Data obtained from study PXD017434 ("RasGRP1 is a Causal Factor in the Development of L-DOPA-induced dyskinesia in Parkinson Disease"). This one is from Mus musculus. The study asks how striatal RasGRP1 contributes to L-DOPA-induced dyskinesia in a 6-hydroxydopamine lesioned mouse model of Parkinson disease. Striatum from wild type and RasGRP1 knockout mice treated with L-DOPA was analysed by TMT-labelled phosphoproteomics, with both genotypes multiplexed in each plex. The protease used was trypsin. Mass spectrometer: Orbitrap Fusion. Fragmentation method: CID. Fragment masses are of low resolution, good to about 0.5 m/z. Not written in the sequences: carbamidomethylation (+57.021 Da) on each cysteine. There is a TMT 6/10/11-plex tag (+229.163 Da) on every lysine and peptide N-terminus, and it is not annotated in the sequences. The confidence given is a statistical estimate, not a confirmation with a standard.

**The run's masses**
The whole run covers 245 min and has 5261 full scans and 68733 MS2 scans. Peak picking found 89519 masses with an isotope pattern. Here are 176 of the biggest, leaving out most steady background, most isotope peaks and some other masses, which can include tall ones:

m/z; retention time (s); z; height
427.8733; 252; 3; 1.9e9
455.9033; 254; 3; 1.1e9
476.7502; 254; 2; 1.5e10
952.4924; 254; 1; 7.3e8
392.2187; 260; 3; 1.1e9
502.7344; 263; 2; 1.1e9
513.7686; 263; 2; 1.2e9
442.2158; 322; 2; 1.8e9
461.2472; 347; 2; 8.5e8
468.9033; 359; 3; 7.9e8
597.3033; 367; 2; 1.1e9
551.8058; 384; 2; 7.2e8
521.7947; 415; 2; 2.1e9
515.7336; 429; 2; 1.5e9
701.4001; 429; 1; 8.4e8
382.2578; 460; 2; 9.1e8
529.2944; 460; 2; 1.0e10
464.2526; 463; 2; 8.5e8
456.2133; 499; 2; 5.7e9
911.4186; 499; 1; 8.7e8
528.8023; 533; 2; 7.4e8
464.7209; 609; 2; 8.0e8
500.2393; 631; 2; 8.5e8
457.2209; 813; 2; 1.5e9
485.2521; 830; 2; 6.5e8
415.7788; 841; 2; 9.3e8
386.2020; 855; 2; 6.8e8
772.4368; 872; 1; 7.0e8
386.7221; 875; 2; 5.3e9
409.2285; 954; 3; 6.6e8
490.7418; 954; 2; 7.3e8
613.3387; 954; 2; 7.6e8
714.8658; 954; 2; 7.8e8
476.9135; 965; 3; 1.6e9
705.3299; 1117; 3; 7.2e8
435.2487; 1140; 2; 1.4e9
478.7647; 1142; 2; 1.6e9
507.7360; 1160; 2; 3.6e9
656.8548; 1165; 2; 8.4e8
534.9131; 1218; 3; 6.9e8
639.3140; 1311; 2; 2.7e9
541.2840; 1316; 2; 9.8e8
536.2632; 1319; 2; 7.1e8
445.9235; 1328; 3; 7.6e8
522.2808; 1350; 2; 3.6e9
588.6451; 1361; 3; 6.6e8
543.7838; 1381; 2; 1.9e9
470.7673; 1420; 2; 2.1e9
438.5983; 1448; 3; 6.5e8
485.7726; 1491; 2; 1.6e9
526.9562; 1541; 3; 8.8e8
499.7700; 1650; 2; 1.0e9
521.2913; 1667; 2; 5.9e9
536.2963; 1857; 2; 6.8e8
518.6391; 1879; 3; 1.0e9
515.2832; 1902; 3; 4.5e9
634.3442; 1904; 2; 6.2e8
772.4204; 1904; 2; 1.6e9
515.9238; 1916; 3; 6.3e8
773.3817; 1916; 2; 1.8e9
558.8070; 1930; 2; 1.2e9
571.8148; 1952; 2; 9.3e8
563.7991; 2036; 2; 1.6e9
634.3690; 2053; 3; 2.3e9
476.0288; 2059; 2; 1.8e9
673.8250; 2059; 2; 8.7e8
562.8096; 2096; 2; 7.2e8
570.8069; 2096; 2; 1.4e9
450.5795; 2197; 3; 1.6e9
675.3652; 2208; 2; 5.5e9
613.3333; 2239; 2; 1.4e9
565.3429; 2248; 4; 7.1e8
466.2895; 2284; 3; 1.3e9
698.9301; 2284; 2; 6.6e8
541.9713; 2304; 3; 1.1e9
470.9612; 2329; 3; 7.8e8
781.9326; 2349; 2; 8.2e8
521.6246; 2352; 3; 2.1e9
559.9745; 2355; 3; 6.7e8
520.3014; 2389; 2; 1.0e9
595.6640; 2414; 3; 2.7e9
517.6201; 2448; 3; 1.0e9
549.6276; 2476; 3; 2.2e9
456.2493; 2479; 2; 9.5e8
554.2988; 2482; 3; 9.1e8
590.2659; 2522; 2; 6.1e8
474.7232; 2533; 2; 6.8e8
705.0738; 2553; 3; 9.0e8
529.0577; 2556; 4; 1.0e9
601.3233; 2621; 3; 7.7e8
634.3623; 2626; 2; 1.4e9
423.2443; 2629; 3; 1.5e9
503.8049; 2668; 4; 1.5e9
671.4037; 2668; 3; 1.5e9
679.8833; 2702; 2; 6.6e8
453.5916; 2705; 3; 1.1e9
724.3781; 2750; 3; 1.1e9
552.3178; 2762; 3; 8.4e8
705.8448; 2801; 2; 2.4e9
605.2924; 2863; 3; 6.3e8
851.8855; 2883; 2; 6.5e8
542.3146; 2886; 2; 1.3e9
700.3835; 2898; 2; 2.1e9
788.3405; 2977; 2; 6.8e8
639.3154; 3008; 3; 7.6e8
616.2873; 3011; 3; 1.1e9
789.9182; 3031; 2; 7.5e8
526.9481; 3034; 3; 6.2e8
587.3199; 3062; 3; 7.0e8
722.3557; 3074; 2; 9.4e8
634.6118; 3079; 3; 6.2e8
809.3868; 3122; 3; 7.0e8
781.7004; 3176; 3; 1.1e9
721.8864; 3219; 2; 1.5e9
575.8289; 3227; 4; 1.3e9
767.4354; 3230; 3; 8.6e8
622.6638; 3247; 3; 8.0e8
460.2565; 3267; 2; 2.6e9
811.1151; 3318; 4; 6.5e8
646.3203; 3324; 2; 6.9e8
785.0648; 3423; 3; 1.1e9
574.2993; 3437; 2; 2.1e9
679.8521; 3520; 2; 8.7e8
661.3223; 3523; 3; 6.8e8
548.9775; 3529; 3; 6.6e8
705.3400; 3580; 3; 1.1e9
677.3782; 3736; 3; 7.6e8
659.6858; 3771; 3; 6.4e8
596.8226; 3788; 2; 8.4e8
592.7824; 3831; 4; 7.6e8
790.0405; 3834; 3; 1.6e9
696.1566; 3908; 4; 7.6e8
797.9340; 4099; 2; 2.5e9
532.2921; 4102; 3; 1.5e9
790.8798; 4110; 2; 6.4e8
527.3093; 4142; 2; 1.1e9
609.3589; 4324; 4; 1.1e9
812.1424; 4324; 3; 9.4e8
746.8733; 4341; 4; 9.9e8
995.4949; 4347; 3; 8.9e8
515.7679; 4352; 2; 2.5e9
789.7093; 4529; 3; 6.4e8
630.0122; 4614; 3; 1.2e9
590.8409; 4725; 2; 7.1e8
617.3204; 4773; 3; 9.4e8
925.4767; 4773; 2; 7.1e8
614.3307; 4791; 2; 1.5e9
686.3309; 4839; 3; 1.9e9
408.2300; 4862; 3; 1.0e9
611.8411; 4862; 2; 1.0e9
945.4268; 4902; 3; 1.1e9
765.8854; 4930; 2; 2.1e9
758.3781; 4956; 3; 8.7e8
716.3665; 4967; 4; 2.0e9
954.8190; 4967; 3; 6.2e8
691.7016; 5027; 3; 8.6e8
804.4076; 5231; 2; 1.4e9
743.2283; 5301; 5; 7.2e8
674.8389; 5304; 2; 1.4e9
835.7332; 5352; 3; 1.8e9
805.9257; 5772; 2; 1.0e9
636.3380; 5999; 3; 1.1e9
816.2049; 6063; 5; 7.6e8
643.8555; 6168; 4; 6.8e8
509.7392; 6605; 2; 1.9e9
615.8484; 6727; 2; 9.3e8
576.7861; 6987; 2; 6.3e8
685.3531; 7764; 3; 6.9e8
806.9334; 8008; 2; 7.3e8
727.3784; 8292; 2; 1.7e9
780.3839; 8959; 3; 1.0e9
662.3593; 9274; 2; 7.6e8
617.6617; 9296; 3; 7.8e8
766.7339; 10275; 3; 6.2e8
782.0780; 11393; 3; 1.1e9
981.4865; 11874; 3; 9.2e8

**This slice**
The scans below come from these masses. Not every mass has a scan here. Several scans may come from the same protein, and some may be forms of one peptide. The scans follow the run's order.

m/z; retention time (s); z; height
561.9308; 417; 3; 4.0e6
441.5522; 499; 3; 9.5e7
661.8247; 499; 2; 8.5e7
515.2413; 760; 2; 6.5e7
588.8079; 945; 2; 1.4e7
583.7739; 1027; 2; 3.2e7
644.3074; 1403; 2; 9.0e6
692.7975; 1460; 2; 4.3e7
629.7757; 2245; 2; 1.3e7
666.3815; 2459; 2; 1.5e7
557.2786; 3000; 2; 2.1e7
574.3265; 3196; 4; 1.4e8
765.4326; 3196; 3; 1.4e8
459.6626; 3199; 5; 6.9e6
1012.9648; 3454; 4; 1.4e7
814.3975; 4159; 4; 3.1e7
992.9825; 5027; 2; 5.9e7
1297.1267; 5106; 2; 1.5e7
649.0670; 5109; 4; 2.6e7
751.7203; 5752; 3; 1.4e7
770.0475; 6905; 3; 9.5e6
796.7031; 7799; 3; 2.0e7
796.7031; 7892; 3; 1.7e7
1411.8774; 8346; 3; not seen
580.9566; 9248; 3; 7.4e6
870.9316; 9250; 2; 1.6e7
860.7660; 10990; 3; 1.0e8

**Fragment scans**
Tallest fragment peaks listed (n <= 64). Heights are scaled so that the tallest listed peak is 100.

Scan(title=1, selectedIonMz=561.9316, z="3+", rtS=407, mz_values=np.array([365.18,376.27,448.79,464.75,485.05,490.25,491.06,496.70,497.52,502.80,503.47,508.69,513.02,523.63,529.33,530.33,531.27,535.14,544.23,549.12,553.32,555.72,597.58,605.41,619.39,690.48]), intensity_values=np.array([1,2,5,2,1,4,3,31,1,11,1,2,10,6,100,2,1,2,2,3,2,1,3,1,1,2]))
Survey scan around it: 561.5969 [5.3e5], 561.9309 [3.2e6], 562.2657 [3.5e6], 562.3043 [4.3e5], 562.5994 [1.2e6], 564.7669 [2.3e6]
Labelled peaks:
* 490.25 = y3 +GGK
* 549.12 = b7-H3PO4^2
* 529.33 = parent-H3PO4^3
Best match: HRS(+79.97)HS(+79.97)AEGGK
Estimated confidence: 65%
Source protein: Cyclin-dependent kinase 11B (Cdk11b, P24788), if the peptide is right

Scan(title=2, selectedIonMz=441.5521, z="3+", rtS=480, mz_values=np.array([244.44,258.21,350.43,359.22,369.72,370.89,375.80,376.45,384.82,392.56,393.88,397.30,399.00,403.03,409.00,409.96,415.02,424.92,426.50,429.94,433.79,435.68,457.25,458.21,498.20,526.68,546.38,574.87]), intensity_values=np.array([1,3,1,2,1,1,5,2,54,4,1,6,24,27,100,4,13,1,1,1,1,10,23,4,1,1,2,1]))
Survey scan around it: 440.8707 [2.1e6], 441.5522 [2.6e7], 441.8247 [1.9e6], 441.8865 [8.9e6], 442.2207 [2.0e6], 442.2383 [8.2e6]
Labelled peaks:
* 457.25 = y4
* 258.21 = b2^2 +RE
* 546.38 = b7^2
* 384.82 = b5-H3PO4^2
* 409.00 = parent-H3PO4^3
* 435.68 = parent-H2O^3
* 458.21 = y4+i
Best match: REPSS(+79.97)PQGR
Estimated confidence: 90%
Source protein: MAP kinase-activating death domain protein (Madd, Q80U28)

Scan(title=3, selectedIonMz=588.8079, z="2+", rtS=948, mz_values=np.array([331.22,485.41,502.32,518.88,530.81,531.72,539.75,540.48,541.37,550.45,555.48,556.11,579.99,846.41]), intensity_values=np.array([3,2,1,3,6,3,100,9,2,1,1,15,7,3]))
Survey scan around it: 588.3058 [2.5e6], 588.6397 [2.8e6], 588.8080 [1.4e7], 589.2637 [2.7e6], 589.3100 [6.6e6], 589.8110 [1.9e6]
Labelled peaks:
* 485.41 = y4
* 539.75 = parent-H3PO4^2
* 579.99 = parent-H2O^2
Best match: TPPS(+79.97)PGRR
Estimated confidence: 40%
Could also be: T(+79.97)PPSPGRR (15%)
These differ only in where the modification sits.
Source protein: Protein C-mannosyl-transferase DPY19L1 (Dpy19l1, A6X919), if the peptide is right

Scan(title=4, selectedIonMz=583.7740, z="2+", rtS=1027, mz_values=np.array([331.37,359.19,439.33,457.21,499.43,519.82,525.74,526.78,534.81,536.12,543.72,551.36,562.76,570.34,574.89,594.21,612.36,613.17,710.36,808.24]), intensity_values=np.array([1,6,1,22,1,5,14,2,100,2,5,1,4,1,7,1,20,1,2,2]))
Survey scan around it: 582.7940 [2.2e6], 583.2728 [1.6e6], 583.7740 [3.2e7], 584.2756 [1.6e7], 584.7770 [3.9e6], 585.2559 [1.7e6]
Labelled peaks:
* 457.21 = y4
* 808.24 = y7 +PSS(+79.97)
* 359.19 = b1 +E
* 612.36 = b4-H3PO4
* 534.81 = parent-H3PO4^2
* 574.89 = parent-H2O^2
Best match: EPSS(+79.97)PQGR
Estimated confidence: 95%
Could also be: EPS(+79.97)SPQGR (5%)
These differ only in where the modification sits.
Source protein: MAP kinase-activating death domain protein (Madd, Q80U28)

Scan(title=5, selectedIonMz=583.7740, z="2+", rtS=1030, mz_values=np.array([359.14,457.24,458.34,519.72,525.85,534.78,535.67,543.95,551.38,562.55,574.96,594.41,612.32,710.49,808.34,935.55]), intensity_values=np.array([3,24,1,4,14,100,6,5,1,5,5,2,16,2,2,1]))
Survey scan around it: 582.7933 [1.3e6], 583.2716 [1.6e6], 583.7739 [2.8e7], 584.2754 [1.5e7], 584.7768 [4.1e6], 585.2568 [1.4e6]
Same precursor as scan 4 and at about the same time. The peaks in common include scan 4's b1, y4 and y7.
Labelled peaks:
* 457.24 = y4
* 808.34 = y7 +PSS(+79.97)
* 359.14 = b1 +E
* 935.55 = b6
* 612.32 = b4-H3PO4
* 534.78 = parent-H3PO4^2
* 574.96 = parent-H2O^2
* 458.34 = y4+i
Best match: EPSS(+79.97)PQGR
Estimated confidence: 65%
Could also be: EPS(+79.97)SPQGR (35%)
These differ only in where the modification sits.
Source protein: MAP kinase-activating death domain protein (Madd, Q80U28)

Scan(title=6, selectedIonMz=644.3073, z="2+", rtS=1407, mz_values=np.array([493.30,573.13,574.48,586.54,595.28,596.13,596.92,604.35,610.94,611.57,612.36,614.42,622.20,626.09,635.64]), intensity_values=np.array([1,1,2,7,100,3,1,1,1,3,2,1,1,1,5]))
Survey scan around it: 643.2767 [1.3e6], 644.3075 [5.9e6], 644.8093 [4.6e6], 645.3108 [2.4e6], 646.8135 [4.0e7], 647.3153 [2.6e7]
Labelled peaks:
* 595.28 = parent-H3PO4^2
Best match: RLS(+79.97)ESACR
Estimated confidence: 55%
Could also be: RLSES(+79.97)ACR (35%)
These differ only in where the modification sits.
Source protein: Son of sevenless homolog 1 (Sos1, Q62245)

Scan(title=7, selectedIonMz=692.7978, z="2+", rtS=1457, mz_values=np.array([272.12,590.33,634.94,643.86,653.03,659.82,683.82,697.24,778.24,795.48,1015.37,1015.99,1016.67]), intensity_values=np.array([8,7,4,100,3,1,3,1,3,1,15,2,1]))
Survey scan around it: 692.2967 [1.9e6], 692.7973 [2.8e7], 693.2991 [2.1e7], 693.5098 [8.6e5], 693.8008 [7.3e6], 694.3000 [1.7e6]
Labelled peaks:
* 272.12 = y2 +PR
* 590.33 = b3 +NMD
* 697.24 = y8-H3PO4
* 778.24 = y8-NH3
* 1015.37 = b9-H3PO4
* 643.86 = parent-H3PO4^2
* 683.82 = parent-H2O^2
Best match: NMDQGGGGS(+79.97)PR
Estimated confidence: 60%
Source protein: Ubiquitin carboxyl-terminal hydrolase 24 (Usp24, B1AY13), if the peptide is right

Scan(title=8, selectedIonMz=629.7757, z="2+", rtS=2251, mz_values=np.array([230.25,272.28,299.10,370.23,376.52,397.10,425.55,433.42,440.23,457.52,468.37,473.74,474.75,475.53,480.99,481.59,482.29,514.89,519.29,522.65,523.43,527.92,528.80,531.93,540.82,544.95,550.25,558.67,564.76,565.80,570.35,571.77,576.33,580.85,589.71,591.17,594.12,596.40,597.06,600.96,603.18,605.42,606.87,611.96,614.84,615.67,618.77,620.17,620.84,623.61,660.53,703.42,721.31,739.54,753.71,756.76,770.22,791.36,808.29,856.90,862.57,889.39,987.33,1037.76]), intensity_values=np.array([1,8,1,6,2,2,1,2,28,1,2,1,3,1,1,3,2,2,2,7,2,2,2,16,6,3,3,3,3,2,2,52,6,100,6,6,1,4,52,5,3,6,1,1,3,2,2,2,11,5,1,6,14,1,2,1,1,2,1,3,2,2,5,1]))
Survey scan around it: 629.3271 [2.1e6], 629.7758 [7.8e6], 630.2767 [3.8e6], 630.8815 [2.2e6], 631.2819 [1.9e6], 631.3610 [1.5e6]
Labelled peaks:
* 272.28 = y2 +PR
* 397.10 = b1 +S(+79.97)
* 987.33 = b7
* 596.40 = y6-H3PO4
* 370.23 = b2-H3PO4
* 721.31 = b5-H3PO4
* 889.39 = b7-H3PO4
* 440.23 = y4 or a2
* 580.85 = parent-H3PO4^2
* 620.84 = parent-H2O^2
Best match: S(+79.97)APSS(+79.97)PAPR
Estimated confidence: 85%
Could also be: S(+79.97)APS(+79.97)SPAPR (10%)
These differ only in where the modification sits.
Source protein: DENN domain-containing protein 4B (Dennd4b, Q3U1Y4)

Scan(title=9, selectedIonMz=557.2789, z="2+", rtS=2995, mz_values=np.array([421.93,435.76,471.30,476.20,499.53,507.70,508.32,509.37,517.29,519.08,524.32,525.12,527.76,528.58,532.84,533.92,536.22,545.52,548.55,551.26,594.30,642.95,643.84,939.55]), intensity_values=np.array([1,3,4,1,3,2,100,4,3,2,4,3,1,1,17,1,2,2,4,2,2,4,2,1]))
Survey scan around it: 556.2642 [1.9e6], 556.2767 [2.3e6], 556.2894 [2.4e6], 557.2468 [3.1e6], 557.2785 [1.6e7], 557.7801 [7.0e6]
Labelled peaks:
* 471.30 = b2 +QL
* 508.32 = parent-H3PO4^2
Best match: QLS(+79.97)VSDR
Estimated confidence: 35%
Source protein: Ubiquitin carboxyl-terminal hydrolase 24 (Usp24, B1AY13), if the peptide is right

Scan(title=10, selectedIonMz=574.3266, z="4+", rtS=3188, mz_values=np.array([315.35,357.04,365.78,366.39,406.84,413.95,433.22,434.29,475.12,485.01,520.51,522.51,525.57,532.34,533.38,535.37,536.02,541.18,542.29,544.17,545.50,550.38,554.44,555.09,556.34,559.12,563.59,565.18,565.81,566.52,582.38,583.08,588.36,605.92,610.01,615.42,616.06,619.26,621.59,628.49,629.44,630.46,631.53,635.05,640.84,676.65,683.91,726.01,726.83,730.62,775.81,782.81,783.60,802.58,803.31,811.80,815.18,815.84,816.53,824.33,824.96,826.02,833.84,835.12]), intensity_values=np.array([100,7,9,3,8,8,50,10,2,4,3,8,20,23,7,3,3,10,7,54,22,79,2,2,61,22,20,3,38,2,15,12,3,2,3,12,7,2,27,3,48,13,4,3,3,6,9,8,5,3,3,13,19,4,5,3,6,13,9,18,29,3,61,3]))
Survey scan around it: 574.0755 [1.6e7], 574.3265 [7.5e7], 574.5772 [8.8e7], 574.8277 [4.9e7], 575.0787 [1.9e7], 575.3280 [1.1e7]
Labelled peaks:
* 433.22 = y2 +GK
* 532.34 = y3 +V
* 629.44 = y4 +P
* 315.35 = y4^2
* 365.78 = y5^2 +T
* 726.01 = b8^2
* 782.81 = b9^2 +N
* 833.84 = b10^2 +T
* 556.34 = b10^3
* 621.59 = b12^3 +PV
* 406.84 = b3-H3PO4^2
* 434.29 = y2+i
* 533.38 = y3+i
* 630.46 = y4+i
Best match: KRS(+79.97)PTENVNTPVGK
Estimated confidence: 95%
Could also be: KRSPT(+79.97)ENVNTPVGK (5%)
These differ only in where the modification sits.
Source protein: MAP kinase-activating death domain protein (Madd, Q80U28)

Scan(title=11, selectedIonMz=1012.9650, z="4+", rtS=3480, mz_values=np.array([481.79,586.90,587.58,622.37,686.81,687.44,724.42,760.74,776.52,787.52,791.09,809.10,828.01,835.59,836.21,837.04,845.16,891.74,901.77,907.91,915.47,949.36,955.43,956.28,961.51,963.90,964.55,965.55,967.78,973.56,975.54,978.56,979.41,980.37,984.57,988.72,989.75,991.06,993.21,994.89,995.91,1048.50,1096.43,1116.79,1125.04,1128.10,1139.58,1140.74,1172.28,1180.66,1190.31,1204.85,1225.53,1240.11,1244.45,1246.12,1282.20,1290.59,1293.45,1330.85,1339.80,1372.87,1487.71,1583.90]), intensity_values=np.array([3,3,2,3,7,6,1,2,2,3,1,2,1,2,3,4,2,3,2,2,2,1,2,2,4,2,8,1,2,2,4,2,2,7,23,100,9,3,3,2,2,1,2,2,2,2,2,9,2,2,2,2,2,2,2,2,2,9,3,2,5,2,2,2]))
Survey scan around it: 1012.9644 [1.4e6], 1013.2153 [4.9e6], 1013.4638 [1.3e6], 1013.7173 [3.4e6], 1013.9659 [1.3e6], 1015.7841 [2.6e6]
Labelled peaks:
* 1290.59 = y20^2
* 787.52 = b3 +KAE
* 961.51 = b5 +SS
* 586.90 = b7^2 +PN
* 622.37 = b8^2 +A
* 686.81 = b9^2 +E
* 1140.74 = y18-H3PO4^2
* 1339.80 = b22-H3PO4^2
* 988.72 = parent-H3PO4^4
Best match: KAESSPNAEPSDEGNSREHS(+79.97)AGSCTNFQCK
Estimated confidence: 40%
Could also be: KAESSPNAEPSDEGNS(+79.97)REHSAGSCTNFQCK (25%); KAESSPNAEPSDEGNSREHSAGS(+79.97)CTNFQCK (20%); KAESSPNAEPSDEGNSREHSAGSCT(+79.97)NFQCK (10%)
These differ only in where the modification sits.
Source protein: SPARC-like protein 1 (Sparcl1, P70663)

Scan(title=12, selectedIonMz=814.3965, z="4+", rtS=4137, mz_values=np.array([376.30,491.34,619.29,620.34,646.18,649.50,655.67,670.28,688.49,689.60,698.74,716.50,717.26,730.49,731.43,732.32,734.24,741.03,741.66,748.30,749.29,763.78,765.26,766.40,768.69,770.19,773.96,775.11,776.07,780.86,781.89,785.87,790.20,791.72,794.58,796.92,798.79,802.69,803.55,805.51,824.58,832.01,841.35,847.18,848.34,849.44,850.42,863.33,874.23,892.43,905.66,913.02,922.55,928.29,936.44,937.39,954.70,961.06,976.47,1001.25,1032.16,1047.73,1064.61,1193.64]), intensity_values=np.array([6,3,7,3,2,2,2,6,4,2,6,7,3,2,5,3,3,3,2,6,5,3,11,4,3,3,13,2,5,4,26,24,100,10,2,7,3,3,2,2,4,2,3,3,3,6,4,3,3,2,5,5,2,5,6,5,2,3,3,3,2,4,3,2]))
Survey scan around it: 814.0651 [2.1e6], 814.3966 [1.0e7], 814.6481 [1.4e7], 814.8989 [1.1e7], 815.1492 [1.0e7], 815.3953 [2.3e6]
Labelled peaks:
* 376.30 = y1 +K
* 491.34 = y2 +D
* 619.29 = y3 +Q
* 748.30 = y4 +E
* 849.44 = y5 +T
* 936.44 = y6 +S
* 1193.64 = y8 +EQ
* 780.86 = y11^2 +ETH
* 773.96 = b16^3
* 863.33 = b12-H3PO4^2
* 790.20 = parent-H3PO4^4
* 620.34 = y3+i
* 850.42 = y5+i
Best match: AEKPSALNS(+79.97)EEETHEQSTEQDK
Estimated confidence: 75%
Could also be: AEKPS(+79.97)ALNSEEETHEQSTEQDK (25%)
These differ only in where the modification sits.
Source protein: SPARC-like protein 1 (Sparcl1, P70663)

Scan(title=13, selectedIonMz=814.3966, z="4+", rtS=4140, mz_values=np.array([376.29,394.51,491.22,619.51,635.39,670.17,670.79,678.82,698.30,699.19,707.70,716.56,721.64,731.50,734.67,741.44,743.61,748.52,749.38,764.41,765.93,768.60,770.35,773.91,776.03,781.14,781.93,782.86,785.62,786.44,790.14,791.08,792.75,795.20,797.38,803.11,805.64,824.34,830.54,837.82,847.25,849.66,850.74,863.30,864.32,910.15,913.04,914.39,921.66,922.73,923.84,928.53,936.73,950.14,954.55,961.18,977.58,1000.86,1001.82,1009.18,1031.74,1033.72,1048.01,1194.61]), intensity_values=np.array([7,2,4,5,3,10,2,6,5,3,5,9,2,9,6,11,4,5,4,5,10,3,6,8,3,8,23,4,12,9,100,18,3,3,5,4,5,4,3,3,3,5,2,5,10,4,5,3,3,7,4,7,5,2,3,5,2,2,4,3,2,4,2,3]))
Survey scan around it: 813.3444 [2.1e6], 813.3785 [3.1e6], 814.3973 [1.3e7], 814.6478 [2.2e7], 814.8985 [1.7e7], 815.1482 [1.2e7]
Labelled peaks:
* 376.29 = y1 +K
* 619.51 = y3 +QD
* 748.52 = y4 +E
* 849.66 = y5 +T
* 716.56 = y10^2
* 781.14 = y11^2 +E
* 1031.74 = b14^2
* 773.91 = b16^3 +EQ
* 670.17 = b9-H3PO4^2
* 734.67 = b10-H3PO4^2
* 741.44 = b16-H3PO4^3
* 731.50 = y4-NH3 or b15^3
* 790.14 = parent-H3PO4^4
* 850.74 = y5+i
Best match: AEKPSALNS(+79.97)EEETHEQSTEQDK
Estimated confidence: 65%
Could also be: AEKPSALNSEEET(+79.97)HEQSTEQDK (15%); AEKPSALNSEEETHEQS(+79.97)TEQDK (10%); AEKPS(+79.97)ALNSEEETHEQSTEQDK (5%)
These differ only in where the modification sits.
Source protein: SPARC-like protein 1 (Sparcl1, P70663)

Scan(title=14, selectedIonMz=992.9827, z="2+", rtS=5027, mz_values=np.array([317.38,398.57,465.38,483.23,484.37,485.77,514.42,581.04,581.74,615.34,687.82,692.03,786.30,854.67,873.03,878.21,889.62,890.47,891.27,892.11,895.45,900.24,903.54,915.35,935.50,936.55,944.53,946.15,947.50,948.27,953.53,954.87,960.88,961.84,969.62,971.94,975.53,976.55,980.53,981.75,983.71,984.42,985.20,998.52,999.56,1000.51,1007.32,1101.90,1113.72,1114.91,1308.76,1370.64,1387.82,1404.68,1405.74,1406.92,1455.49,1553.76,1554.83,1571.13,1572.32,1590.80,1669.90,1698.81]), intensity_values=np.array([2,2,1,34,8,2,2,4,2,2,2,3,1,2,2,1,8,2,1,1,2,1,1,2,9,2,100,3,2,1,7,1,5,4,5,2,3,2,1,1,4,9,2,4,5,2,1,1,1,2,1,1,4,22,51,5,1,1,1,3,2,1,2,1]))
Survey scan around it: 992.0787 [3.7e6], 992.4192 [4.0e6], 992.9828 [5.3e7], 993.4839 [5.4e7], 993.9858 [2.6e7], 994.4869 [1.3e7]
Labelled peaks:
* 514.42 = y4
* 615.34 = y5 +T
* 998.52 = y10
* 1404.68 = y14
* 581.04 = b3 +SPS(+79.97)
* 1387.82 = y14-NH3
* 483.23 = b3-H3PO4
* 889.62 = b7-H3PO4
* 969.62 = b7-H2O
* 484.37 = b3-H3PO4+i
* 890.47 = b7-H3PO4+i
Best match: SPS(+79.97)PPPDGSPAATPEIR
Estimated confidence: 98%
Source protein: Myc box-dependent-interacting protein 1 (Bin1, O08539)

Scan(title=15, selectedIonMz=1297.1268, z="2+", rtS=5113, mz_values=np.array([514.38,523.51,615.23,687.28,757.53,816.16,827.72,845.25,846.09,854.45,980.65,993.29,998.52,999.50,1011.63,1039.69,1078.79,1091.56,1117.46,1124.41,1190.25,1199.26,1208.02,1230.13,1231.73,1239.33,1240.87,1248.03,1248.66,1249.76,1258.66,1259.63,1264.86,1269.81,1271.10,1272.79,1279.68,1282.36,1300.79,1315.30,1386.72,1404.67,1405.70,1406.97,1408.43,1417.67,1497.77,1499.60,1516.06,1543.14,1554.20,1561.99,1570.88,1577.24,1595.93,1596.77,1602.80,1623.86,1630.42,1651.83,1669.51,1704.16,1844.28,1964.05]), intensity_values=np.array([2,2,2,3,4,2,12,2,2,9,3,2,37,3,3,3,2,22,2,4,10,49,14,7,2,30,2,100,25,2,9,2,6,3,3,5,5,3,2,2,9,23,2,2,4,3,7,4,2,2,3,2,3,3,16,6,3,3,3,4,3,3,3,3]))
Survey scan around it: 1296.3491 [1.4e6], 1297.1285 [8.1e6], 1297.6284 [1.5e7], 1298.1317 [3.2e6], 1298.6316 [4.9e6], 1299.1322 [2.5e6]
Relative to scan 14, the neutral mass is about 608.29 Da heavier. Recurring here: scan 14's y4, y5, y10 and y14.
Labelled peaks:
* 514.38 = y4
* 615.23 = y5 +T
* 757.53 = y7 +AA
* 854.45 = y8 +P
* 998.52 = y10 +GS
* 1404.67 = y14
* 980.65 = y10-H2O
* 1386.72 = y14-H2O
* 1570.88 = y16-H3PO4
* 1651.83 = y16-NH3
* 1091.56 = b6-H3PO4
* 1497.77 = b10-H3PO4
* 1258.66 = a7
* 1248.03 = parent-H3PO4^2
* 999.50 = y10+i
* 1405.70 = y14+i
Best match: GNKS(+79.97)PS(+79.97)PPPDGSPAATPEIR
Estimated confidence: 85%
Could also be: GNKS(+79.97)PSPPPDGS(+79.97)PAATPEIR (5%)
These differ only in where the modification sits.
Source protein: Myc box-dependent-interacting protein 1 (Bin1, O08539)

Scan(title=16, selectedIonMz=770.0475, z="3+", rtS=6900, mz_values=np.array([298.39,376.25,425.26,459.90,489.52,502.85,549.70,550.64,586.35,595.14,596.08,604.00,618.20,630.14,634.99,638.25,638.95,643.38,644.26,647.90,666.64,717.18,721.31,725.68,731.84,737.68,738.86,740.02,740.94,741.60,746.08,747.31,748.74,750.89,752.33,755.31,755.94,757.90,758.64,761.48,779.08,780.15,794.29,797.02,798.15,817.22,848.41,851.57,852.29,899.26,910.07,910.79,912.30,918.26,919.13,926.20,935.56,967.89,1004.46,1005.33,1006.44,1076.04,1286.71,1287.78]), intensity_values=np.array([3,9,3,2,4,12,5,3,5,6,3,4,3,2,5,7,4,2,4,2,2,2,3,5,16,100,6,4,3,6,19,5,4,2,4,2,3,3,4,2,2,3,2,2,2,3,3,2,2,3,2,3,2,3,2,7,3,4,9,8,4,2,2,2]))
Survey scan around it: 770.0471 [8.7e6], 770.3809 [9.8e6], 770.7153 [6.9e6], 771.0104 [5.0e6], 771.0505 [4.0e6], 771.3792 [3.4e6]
Labelled peaks:
* 376.25 = y1 +K
* 618.20 = y3 +EI
* 1004.46 = y6 +PCE
* 502.85 = y6^2
* 595.14 = b3 +LDH
* 935.56 = b7-H3PO4
* 604.00 = b10-H3PO4^2
* 797.02 = b13-H3PO4^2
* 737.68 = parent-H3PO4^3
* 596.08 = b3+i
Best match: LDHALSS(+79.97)PSSPCEEIK
Estimated confidence: 60%
Could also be: LDHALSSPSS(+79.97)PCEEIK (20%); LDHALS(+79.97)SPSSPCEEIK (15%)
These differ only in where the modification sits.
Source protein: Phytanoyl-CoA hydroxylase-interacting protein-like (Phyhipl, Q8BGT8)

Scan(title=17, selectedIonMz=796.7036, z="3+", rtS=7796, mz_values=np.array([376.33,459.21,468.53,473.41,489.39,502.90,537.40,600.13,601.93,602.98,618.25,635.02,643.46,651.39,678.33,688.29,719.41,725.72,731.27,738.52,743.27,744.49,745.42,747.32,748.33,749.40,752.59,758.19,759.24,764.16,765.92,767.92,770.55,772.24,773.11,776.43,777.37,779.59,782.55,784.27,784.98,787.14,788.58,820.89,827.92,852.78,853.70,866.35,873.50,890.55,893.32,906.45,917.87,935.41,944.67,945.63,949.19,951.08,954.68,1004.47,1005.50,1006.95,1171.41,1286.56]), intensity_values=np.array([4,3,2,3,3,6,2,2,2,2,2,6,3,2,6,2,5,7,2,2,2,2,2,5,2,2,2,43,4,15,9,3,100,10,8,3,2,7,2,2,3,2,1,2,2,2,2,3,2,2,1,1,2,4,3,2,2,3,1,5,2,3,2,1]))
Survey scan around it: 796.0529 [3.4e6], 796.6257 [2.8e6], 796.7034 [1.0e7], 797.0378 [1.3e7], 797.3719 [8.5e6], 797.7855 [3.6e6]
Labelled peaks:
* 376.33 = y1 +K
* 489.39 = y2 +I
* 618.25 = y3 +E
* 747.32 = y4 +E
* 1004.47 = y6 +PC
* 502.90 = y6^2
* 678.33 = y9^2 +PSS(+79.97)
* 779.59 = b5
* 866.35 = b6 +S
* 1006.95 = b15^2
* 537.40 = y7-H3PO4^2
* 935.41 = b7-H3PO4
* 468.53 = b7-H3PO4^2
* 1286.56 = b10-H3PO4
* 772.24 = b12-H3PO4^2
* 764.16 = parent-H3PO4^3
* 748.33 = y4+i
* 1005.50 = y6+i
Best match: LDHALSS(+79.97)PSS(+79.97)PCEEIK
Estimated confidence: 85%
Could also be: LDHALS(+79.97)SPSS(+79.97)PCEEIK (5%); LDHALSS(+79.97)PS(+79.97)SPCEEIK (5%)
These differ only in where the modification sits.
Source protein: Phytanoyl-CoA hydroxylase-interacting protein-like (Phyhipl, Q8BGT8)

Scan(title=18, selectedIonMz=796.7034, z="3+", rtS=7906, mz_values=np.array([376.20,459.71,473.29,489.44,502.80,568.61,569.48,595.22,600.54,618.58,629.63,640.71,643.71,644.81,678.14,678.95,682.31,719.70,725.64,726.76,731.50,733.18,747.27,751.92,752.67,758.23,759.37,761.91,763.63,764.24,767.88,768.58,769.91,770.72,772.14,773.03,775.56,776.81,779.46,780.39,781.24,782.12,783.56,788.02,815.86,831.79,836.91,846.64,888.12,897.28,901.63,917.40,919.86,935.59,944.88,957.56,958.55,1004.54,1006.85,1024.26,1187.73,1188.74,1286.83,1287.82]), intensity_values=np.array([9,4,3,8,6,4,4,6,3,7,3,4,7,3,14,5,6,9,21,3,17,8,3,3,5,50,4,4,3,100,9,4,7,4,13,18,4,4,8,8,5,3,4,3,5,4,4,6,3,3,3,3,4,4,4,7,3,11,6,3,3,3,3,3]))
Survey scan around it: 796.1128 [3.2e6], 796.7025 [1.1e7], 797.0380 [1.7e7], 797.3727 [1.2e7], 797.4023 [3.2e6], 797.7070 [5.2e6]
Same precursor as scan 17, but 2 min later. Recurring here: that scan's b5, y1, y2, y6 and y9^2.
Labelled peaks:
* 376.20 = y1 +K
* 489.44 = y2 +I
* 1004.54 = y6
* 678.14 = y9^2 +PSS(+79.97)
* 761.91 = y10^2 +S(+79.97)
* 595.22 = b3 +LDH
* 779.46 = b5 +AL
* 935.59 = b7-H3PO4
* 772.14 = b12-H3PO4^2
* 836.91 = b13-H3PO4^2
* 901.63 = b14-H3PO4^2
* 764.24 = parent-H3PO4^3
Best match: LDHALSS(+79.97)PSS(+79.97)PCEEIK
Estimated confidence: 75%
Could also be: LDHALSS(+79.97)PS(+79.97)SPCEEIK (10%); LDHALS(+79.97)SPSS(+79.97)PCEEIK (10%)
These differ only in where the modification sits.
Source protein: Phytanoyl-CoA hydroxylase-interacting protein-like (Phyhipl, Q8BGT8)

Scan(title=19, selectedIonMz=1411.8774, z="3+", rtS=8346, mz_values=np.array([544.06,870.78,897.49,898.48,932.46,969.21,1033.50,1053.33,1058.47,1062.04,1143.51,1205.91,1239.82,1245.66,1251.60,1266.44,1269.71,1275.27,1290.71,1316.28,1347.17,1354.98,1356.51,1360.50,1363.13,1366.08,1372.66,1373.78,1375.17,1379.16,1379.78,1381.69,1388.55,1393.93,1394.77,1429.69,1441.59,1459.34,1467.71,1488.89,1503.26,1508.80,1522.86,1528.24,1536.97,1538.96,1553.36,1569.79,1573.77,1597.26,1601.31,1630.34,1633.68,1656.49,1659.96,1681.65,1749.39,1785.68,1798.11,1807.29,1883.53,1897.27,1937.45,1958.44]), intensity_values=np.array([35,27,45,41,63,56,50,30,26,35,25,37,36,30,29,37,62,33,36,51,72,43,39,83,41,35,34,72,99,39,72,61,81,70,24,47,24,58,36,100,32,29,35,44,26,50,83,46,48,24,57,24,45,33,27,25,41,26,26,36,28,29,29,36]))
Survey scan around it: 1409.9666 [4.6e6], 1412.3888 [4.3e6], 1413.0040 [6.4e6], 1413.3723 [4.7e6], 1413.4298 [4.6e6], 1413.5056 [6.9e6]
Labelled peaks: no assignments
Best match: unidentified

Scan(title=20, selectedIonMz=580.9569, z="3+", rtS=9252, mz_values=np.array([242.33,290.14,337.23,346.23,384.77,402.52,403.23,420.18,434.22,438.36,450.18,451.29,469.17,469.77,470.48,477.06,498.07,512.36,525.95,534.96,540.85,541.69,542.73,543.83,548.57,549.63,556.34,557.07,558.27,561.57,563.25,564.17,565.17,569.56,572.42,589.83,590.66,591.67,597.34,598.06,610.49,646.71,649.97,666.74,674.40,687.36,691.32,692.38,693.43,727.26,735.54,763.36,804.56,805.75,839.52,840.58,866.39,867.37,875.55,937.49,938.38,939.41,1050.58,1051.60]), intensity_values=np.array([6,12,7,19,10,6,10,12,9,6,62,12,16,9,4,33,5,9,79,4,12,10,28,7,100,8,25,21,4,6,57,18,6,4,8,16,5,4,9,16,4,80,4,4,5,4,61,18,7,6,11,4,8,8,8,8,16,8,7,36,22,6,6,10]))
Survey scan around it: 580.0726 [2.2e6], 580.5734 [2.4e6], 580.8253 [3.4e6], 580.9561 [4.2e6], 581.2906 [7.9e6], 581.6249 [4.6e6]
Labelled peaks:
* 290.14 = y2 +DR
* 450.18 = y3 +C
* 563.25 = y4 +L
* 691.32 = y5 +Q
* 346.23 = y5^2
* 875.55 = y7 +AI
* 438.36 = y7^2
* 866.39 = b5
* 937.49 = b6 +A
* 469.17 = b6^2
* 1050.58 = b7 +I
* 525.95 = b7^2
* 589.83 = b8^2 +Q
* 646.71 = b9^2 +L
* 839.52 = b6-H3PO4
* 420.18 = b6-H3PO4^2
* 477.06 = b7-H3PO4^2
* 540.85 = b8-H3PO4^2
* 597.34 = b9-H3PO4^2
* 548.57 = parent-H3PO4^3
* 451.29 = y3+i
* 564.17 = y4+i
* 692.38 = y5+i
* 867.37 = b5+i
* 938.38 = b6+i
Best match: NLS(+79.97)LEAIQLCDR
Estimated confidence: 99%
Source protein: Phytanoyl-CoA hydroxylase-interacting protein-like (Phyhipl, Q8BGT8)

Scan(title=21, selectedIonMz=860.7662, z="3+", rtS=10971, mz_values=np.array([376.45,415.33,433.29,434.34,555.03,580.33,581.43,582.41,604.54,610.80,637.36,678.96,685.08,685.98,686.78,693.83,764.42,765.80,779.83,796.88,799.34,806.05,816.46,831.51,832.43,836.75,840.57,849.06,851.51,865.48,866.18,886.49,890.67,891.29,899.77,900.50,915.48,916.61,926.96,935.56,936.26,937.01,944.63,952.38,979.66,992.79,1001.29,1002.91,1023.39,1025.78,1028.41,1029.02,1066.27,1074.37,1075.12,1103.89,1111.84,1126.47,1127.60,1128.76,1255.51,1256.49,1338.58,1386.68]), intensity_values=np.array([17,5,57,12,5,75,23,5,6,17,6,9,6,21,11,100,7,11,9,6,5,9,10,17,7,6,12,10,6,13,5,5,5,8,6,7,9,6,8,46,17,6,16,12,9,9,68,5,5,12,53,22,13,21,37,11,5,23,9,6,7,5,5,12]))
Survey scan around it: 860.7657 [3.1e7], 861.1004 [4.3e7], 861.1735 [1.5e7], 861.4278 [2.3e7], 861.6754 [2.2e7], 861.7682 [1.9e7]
Labelled peaks:
* 376.45 = y1 +K
* 433.29 = y2 +G
* 580.33 = y3 +F
* 764.42 = y5 +AI
* 851.51 = y6 +S
* 1023.39 = y8 +AT
* 849.06 = y14^2
* 1126.47 = b8
* 1255.51 = b9 +E
* 678.96 = b10^2 +T
* 779.83 = b12^2 +NS
* 865.48 = b14^2 +AT
* 944.63 = b16^2 +SA
* 1001.29 = b17^2 +I
* 1074.37 = b18^2 +F
* 415.33 = y2-H2O
* 915.48 = b7-H3PO4
* 1028.41 = b8-H3PO4
* 1338.58 = b10-H2O
* 765.80 = b13-H3PO4^2
* 806.05 = b13-H2O^2
* 816.46 = b14-H3PO4^2
* 1025.78 = b18-H3PO4^2
* 935.56 = b16-H2O^2 or y7-NH3
* 952.38 = y7 or b17-H3PO4^2
* 434.34 = y2+i
* 581.43 = y3+i
* 916.61 = b7-H3PO4+i
* 1127.60 = b8+i
* 1256.49 = b9+i
Best match: ATLS(+79.97)DSEIETNSATSAIFGK
Estimated confidence: 50%
Could also be: ATLSDS(+79.97)EIETNSATSAIFGK (25%); AT(+79.97)LSDSEIETNSATSAIFGK (25%)
These differ only in where the modification sits.
Source protein: MAP kinase-activating death domain protein (Madd, Q80U28)

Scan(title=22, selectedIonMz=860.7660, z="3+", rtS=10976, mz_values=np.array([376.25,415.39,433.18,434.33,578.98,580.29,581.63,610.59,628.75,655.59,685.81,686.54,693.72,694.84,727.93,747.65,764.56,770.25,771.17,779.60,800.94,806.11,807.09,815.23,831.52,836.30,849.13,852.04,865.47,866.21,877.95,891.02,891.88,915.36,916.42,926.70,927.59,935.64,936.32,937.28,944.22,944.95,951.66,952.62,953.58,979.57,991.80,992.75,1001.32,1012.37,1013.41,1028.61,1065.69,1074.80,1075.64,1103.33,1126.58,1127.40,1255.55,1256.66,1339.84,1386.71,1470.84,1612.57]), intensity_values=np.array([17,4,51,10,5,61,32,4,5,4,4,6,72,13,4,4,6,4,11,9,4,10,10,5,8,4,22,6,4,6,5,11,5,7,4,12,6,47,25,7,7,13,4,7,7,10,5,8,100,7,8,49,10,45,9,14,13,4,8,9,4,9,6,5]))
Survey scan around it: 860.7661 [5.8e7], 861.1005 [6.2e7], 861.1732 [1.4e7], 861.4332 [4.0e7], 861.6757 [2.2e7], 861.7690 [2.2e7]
Labelled peaks:
* 376.25 = y1 +K
* 433.18 = y2 +G
* 580.29 = y3 +F
* 693.72 = y4 +I
* 764.56 = y5 +A
* 952.62 = y7 +TS
* 727.93 = y12^2
* 849.13 = y14^2 +EI
* 1013.41 = b7
* 1126.58 = b8 +I
* 1255.55 = b9 +E
* 779.60 = b12^2 +TNS
* 865.47 = b14^2 +AT
* 1001.32 = b17^2 +SAI
* 1074.80 = b18^2 +F
* 1103.33 = b19^2 +G
* 915.36 = b7-H3PO4
* 1028.61 = b8-H3PO4
* 806.11 = b13-H2O^2
* 935.64 = b16-H2O^2
* 1065.69 = b18-H2O^2
* 434.33 = y2+i
* 694.84 = y4+i
* 916.42 = b7-H3PO4+i
* 1127.40 = b8+i
Best match: ATLS(+79.97)DSEIETNSATSAIFGK
Estimated confidence: 55%
Could also be: AT(+79.97)LSDSEIETNSATSAIFGK (25%); ATLSDS(+79.97)EIETNSATSAIFGK (20%)
These differ only in where the modification sits.
Source protein: MAP kinase-activating death domain protein (Madd, Q80U28)

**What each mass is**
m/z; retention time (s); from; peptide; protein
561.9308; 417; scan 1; HRS(+79.97)HS(+79.97)AEGGK (uncertain); Cdk11b, if the peptide is right
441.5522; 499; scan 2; REPSS(+79.97)PQGR; Madd
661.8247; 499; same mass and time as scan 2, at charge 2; REPSS(+79.97)PQGR; Madd
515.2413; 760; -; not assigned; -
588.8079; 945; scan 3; TPPS(+79.97)PGRR (only a guess); Dpy19l1, if the peptide is right
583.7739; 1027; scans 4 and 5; EPSS(+79.97)PQGR (site uncertain); Madd
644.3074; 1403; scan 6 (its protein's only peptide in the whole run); RLS(+79.97)ESACR (site uncertain); Sos1 (rests on one peptide)
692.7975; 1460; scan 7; NMDQGGGGS(+79.97)PR (uncertain); Usp24, if the peptide is right
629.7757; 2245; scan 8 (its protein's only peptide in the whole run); S(+79.97)APSS(+79.97)PAPR (site uncertain); Dennd4b (rests on one peptide)
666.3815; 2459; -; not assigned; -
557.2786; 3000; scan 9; QLS(+79.97)VSDR (only a guess); Usp24, if the peptide is right
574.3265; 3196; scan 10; KRS(+79.97)PTENVNTPVGK (site uncertain); Madd
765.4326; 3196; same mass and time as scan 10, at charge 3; KRS(+79.97)PTENVNTPVGK (site uncertain); Madd
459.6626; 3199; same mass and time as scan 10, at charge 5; KRS(+79.97)PTENVNTPVGK (site uncertain); Madd
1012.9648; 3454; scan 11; KAESSPNAEPSDEGNSREHS(+79.97)AGSCTNFQCK (site uncertain); Sparcl1
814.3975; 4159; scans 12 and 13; AEKPSALNS(+79.97)EEETHEQSTEQDK (site uncertain); Sparcl1
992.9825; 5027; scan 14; SPS(+79.97)PPPDGSPAATPEIR; Bin1
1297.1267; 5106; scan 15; GNKS(+79.97)PS(+79.97)PPPDGSPAATPEIR (site uncertain); Bin1
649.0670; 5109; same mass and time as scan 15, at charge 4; GNKS(+79.97)PS(+79.97)PPPDGSPAATPEIR (site uncertain); Bin1
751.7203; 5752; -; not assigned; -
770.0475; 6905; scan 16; LDHALSS(+79.97)PSSPCEEIK (site uncertain); Phyhipl
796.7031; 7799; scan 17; LDHALSS(+79.97)PSS(+79.97)PCEEIK (site uncertain); Phyhipl
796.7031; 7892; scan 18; LDHALSS(+79.97)PSS(+79.97)PCEEIK (site uncertain); Phyhipl
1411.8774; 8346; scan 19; not assigned; -
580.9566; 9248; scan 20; NLS(+79.97)LEAIQLCDR; Phyhipl
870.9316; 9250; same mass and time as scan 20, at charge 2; NLS(+79.97)LEAIQLCDR; Phyhipl
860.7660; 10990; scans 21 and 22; ATLS(+79.97)DSEIETNSATSAIFGK (site uncertain); Madd

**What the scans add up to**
- Scans 2, 4, 5, 10, 21 and 22: 4 peptides of MAP kinase-activating death domain protein (Madd, Q80U28). These scans cover residues 925-933, 1056-1069 and 1234-1253 of its 1577 residues.
- Scans 11, 12 and 13: 2 peptides of SPARC-like protein 1 (Sparcl1, P70663). These scans cover residues 62-83 and 396-425 of its 650 residues.
- Scans 14 and 15: 2 peptides of Myc box-dependent-interacting protein 1 (Bin1, O08539). These scans cover residues 293-312 of its 588 residues.
- Scans 16, 17, 18 and 20: 2 peptides of Phytanoyl-CoA hydroxylase-interacting protein-like (Phyhipl, Q8BGT8). These scans cover residues 6-33 of its 375 residues.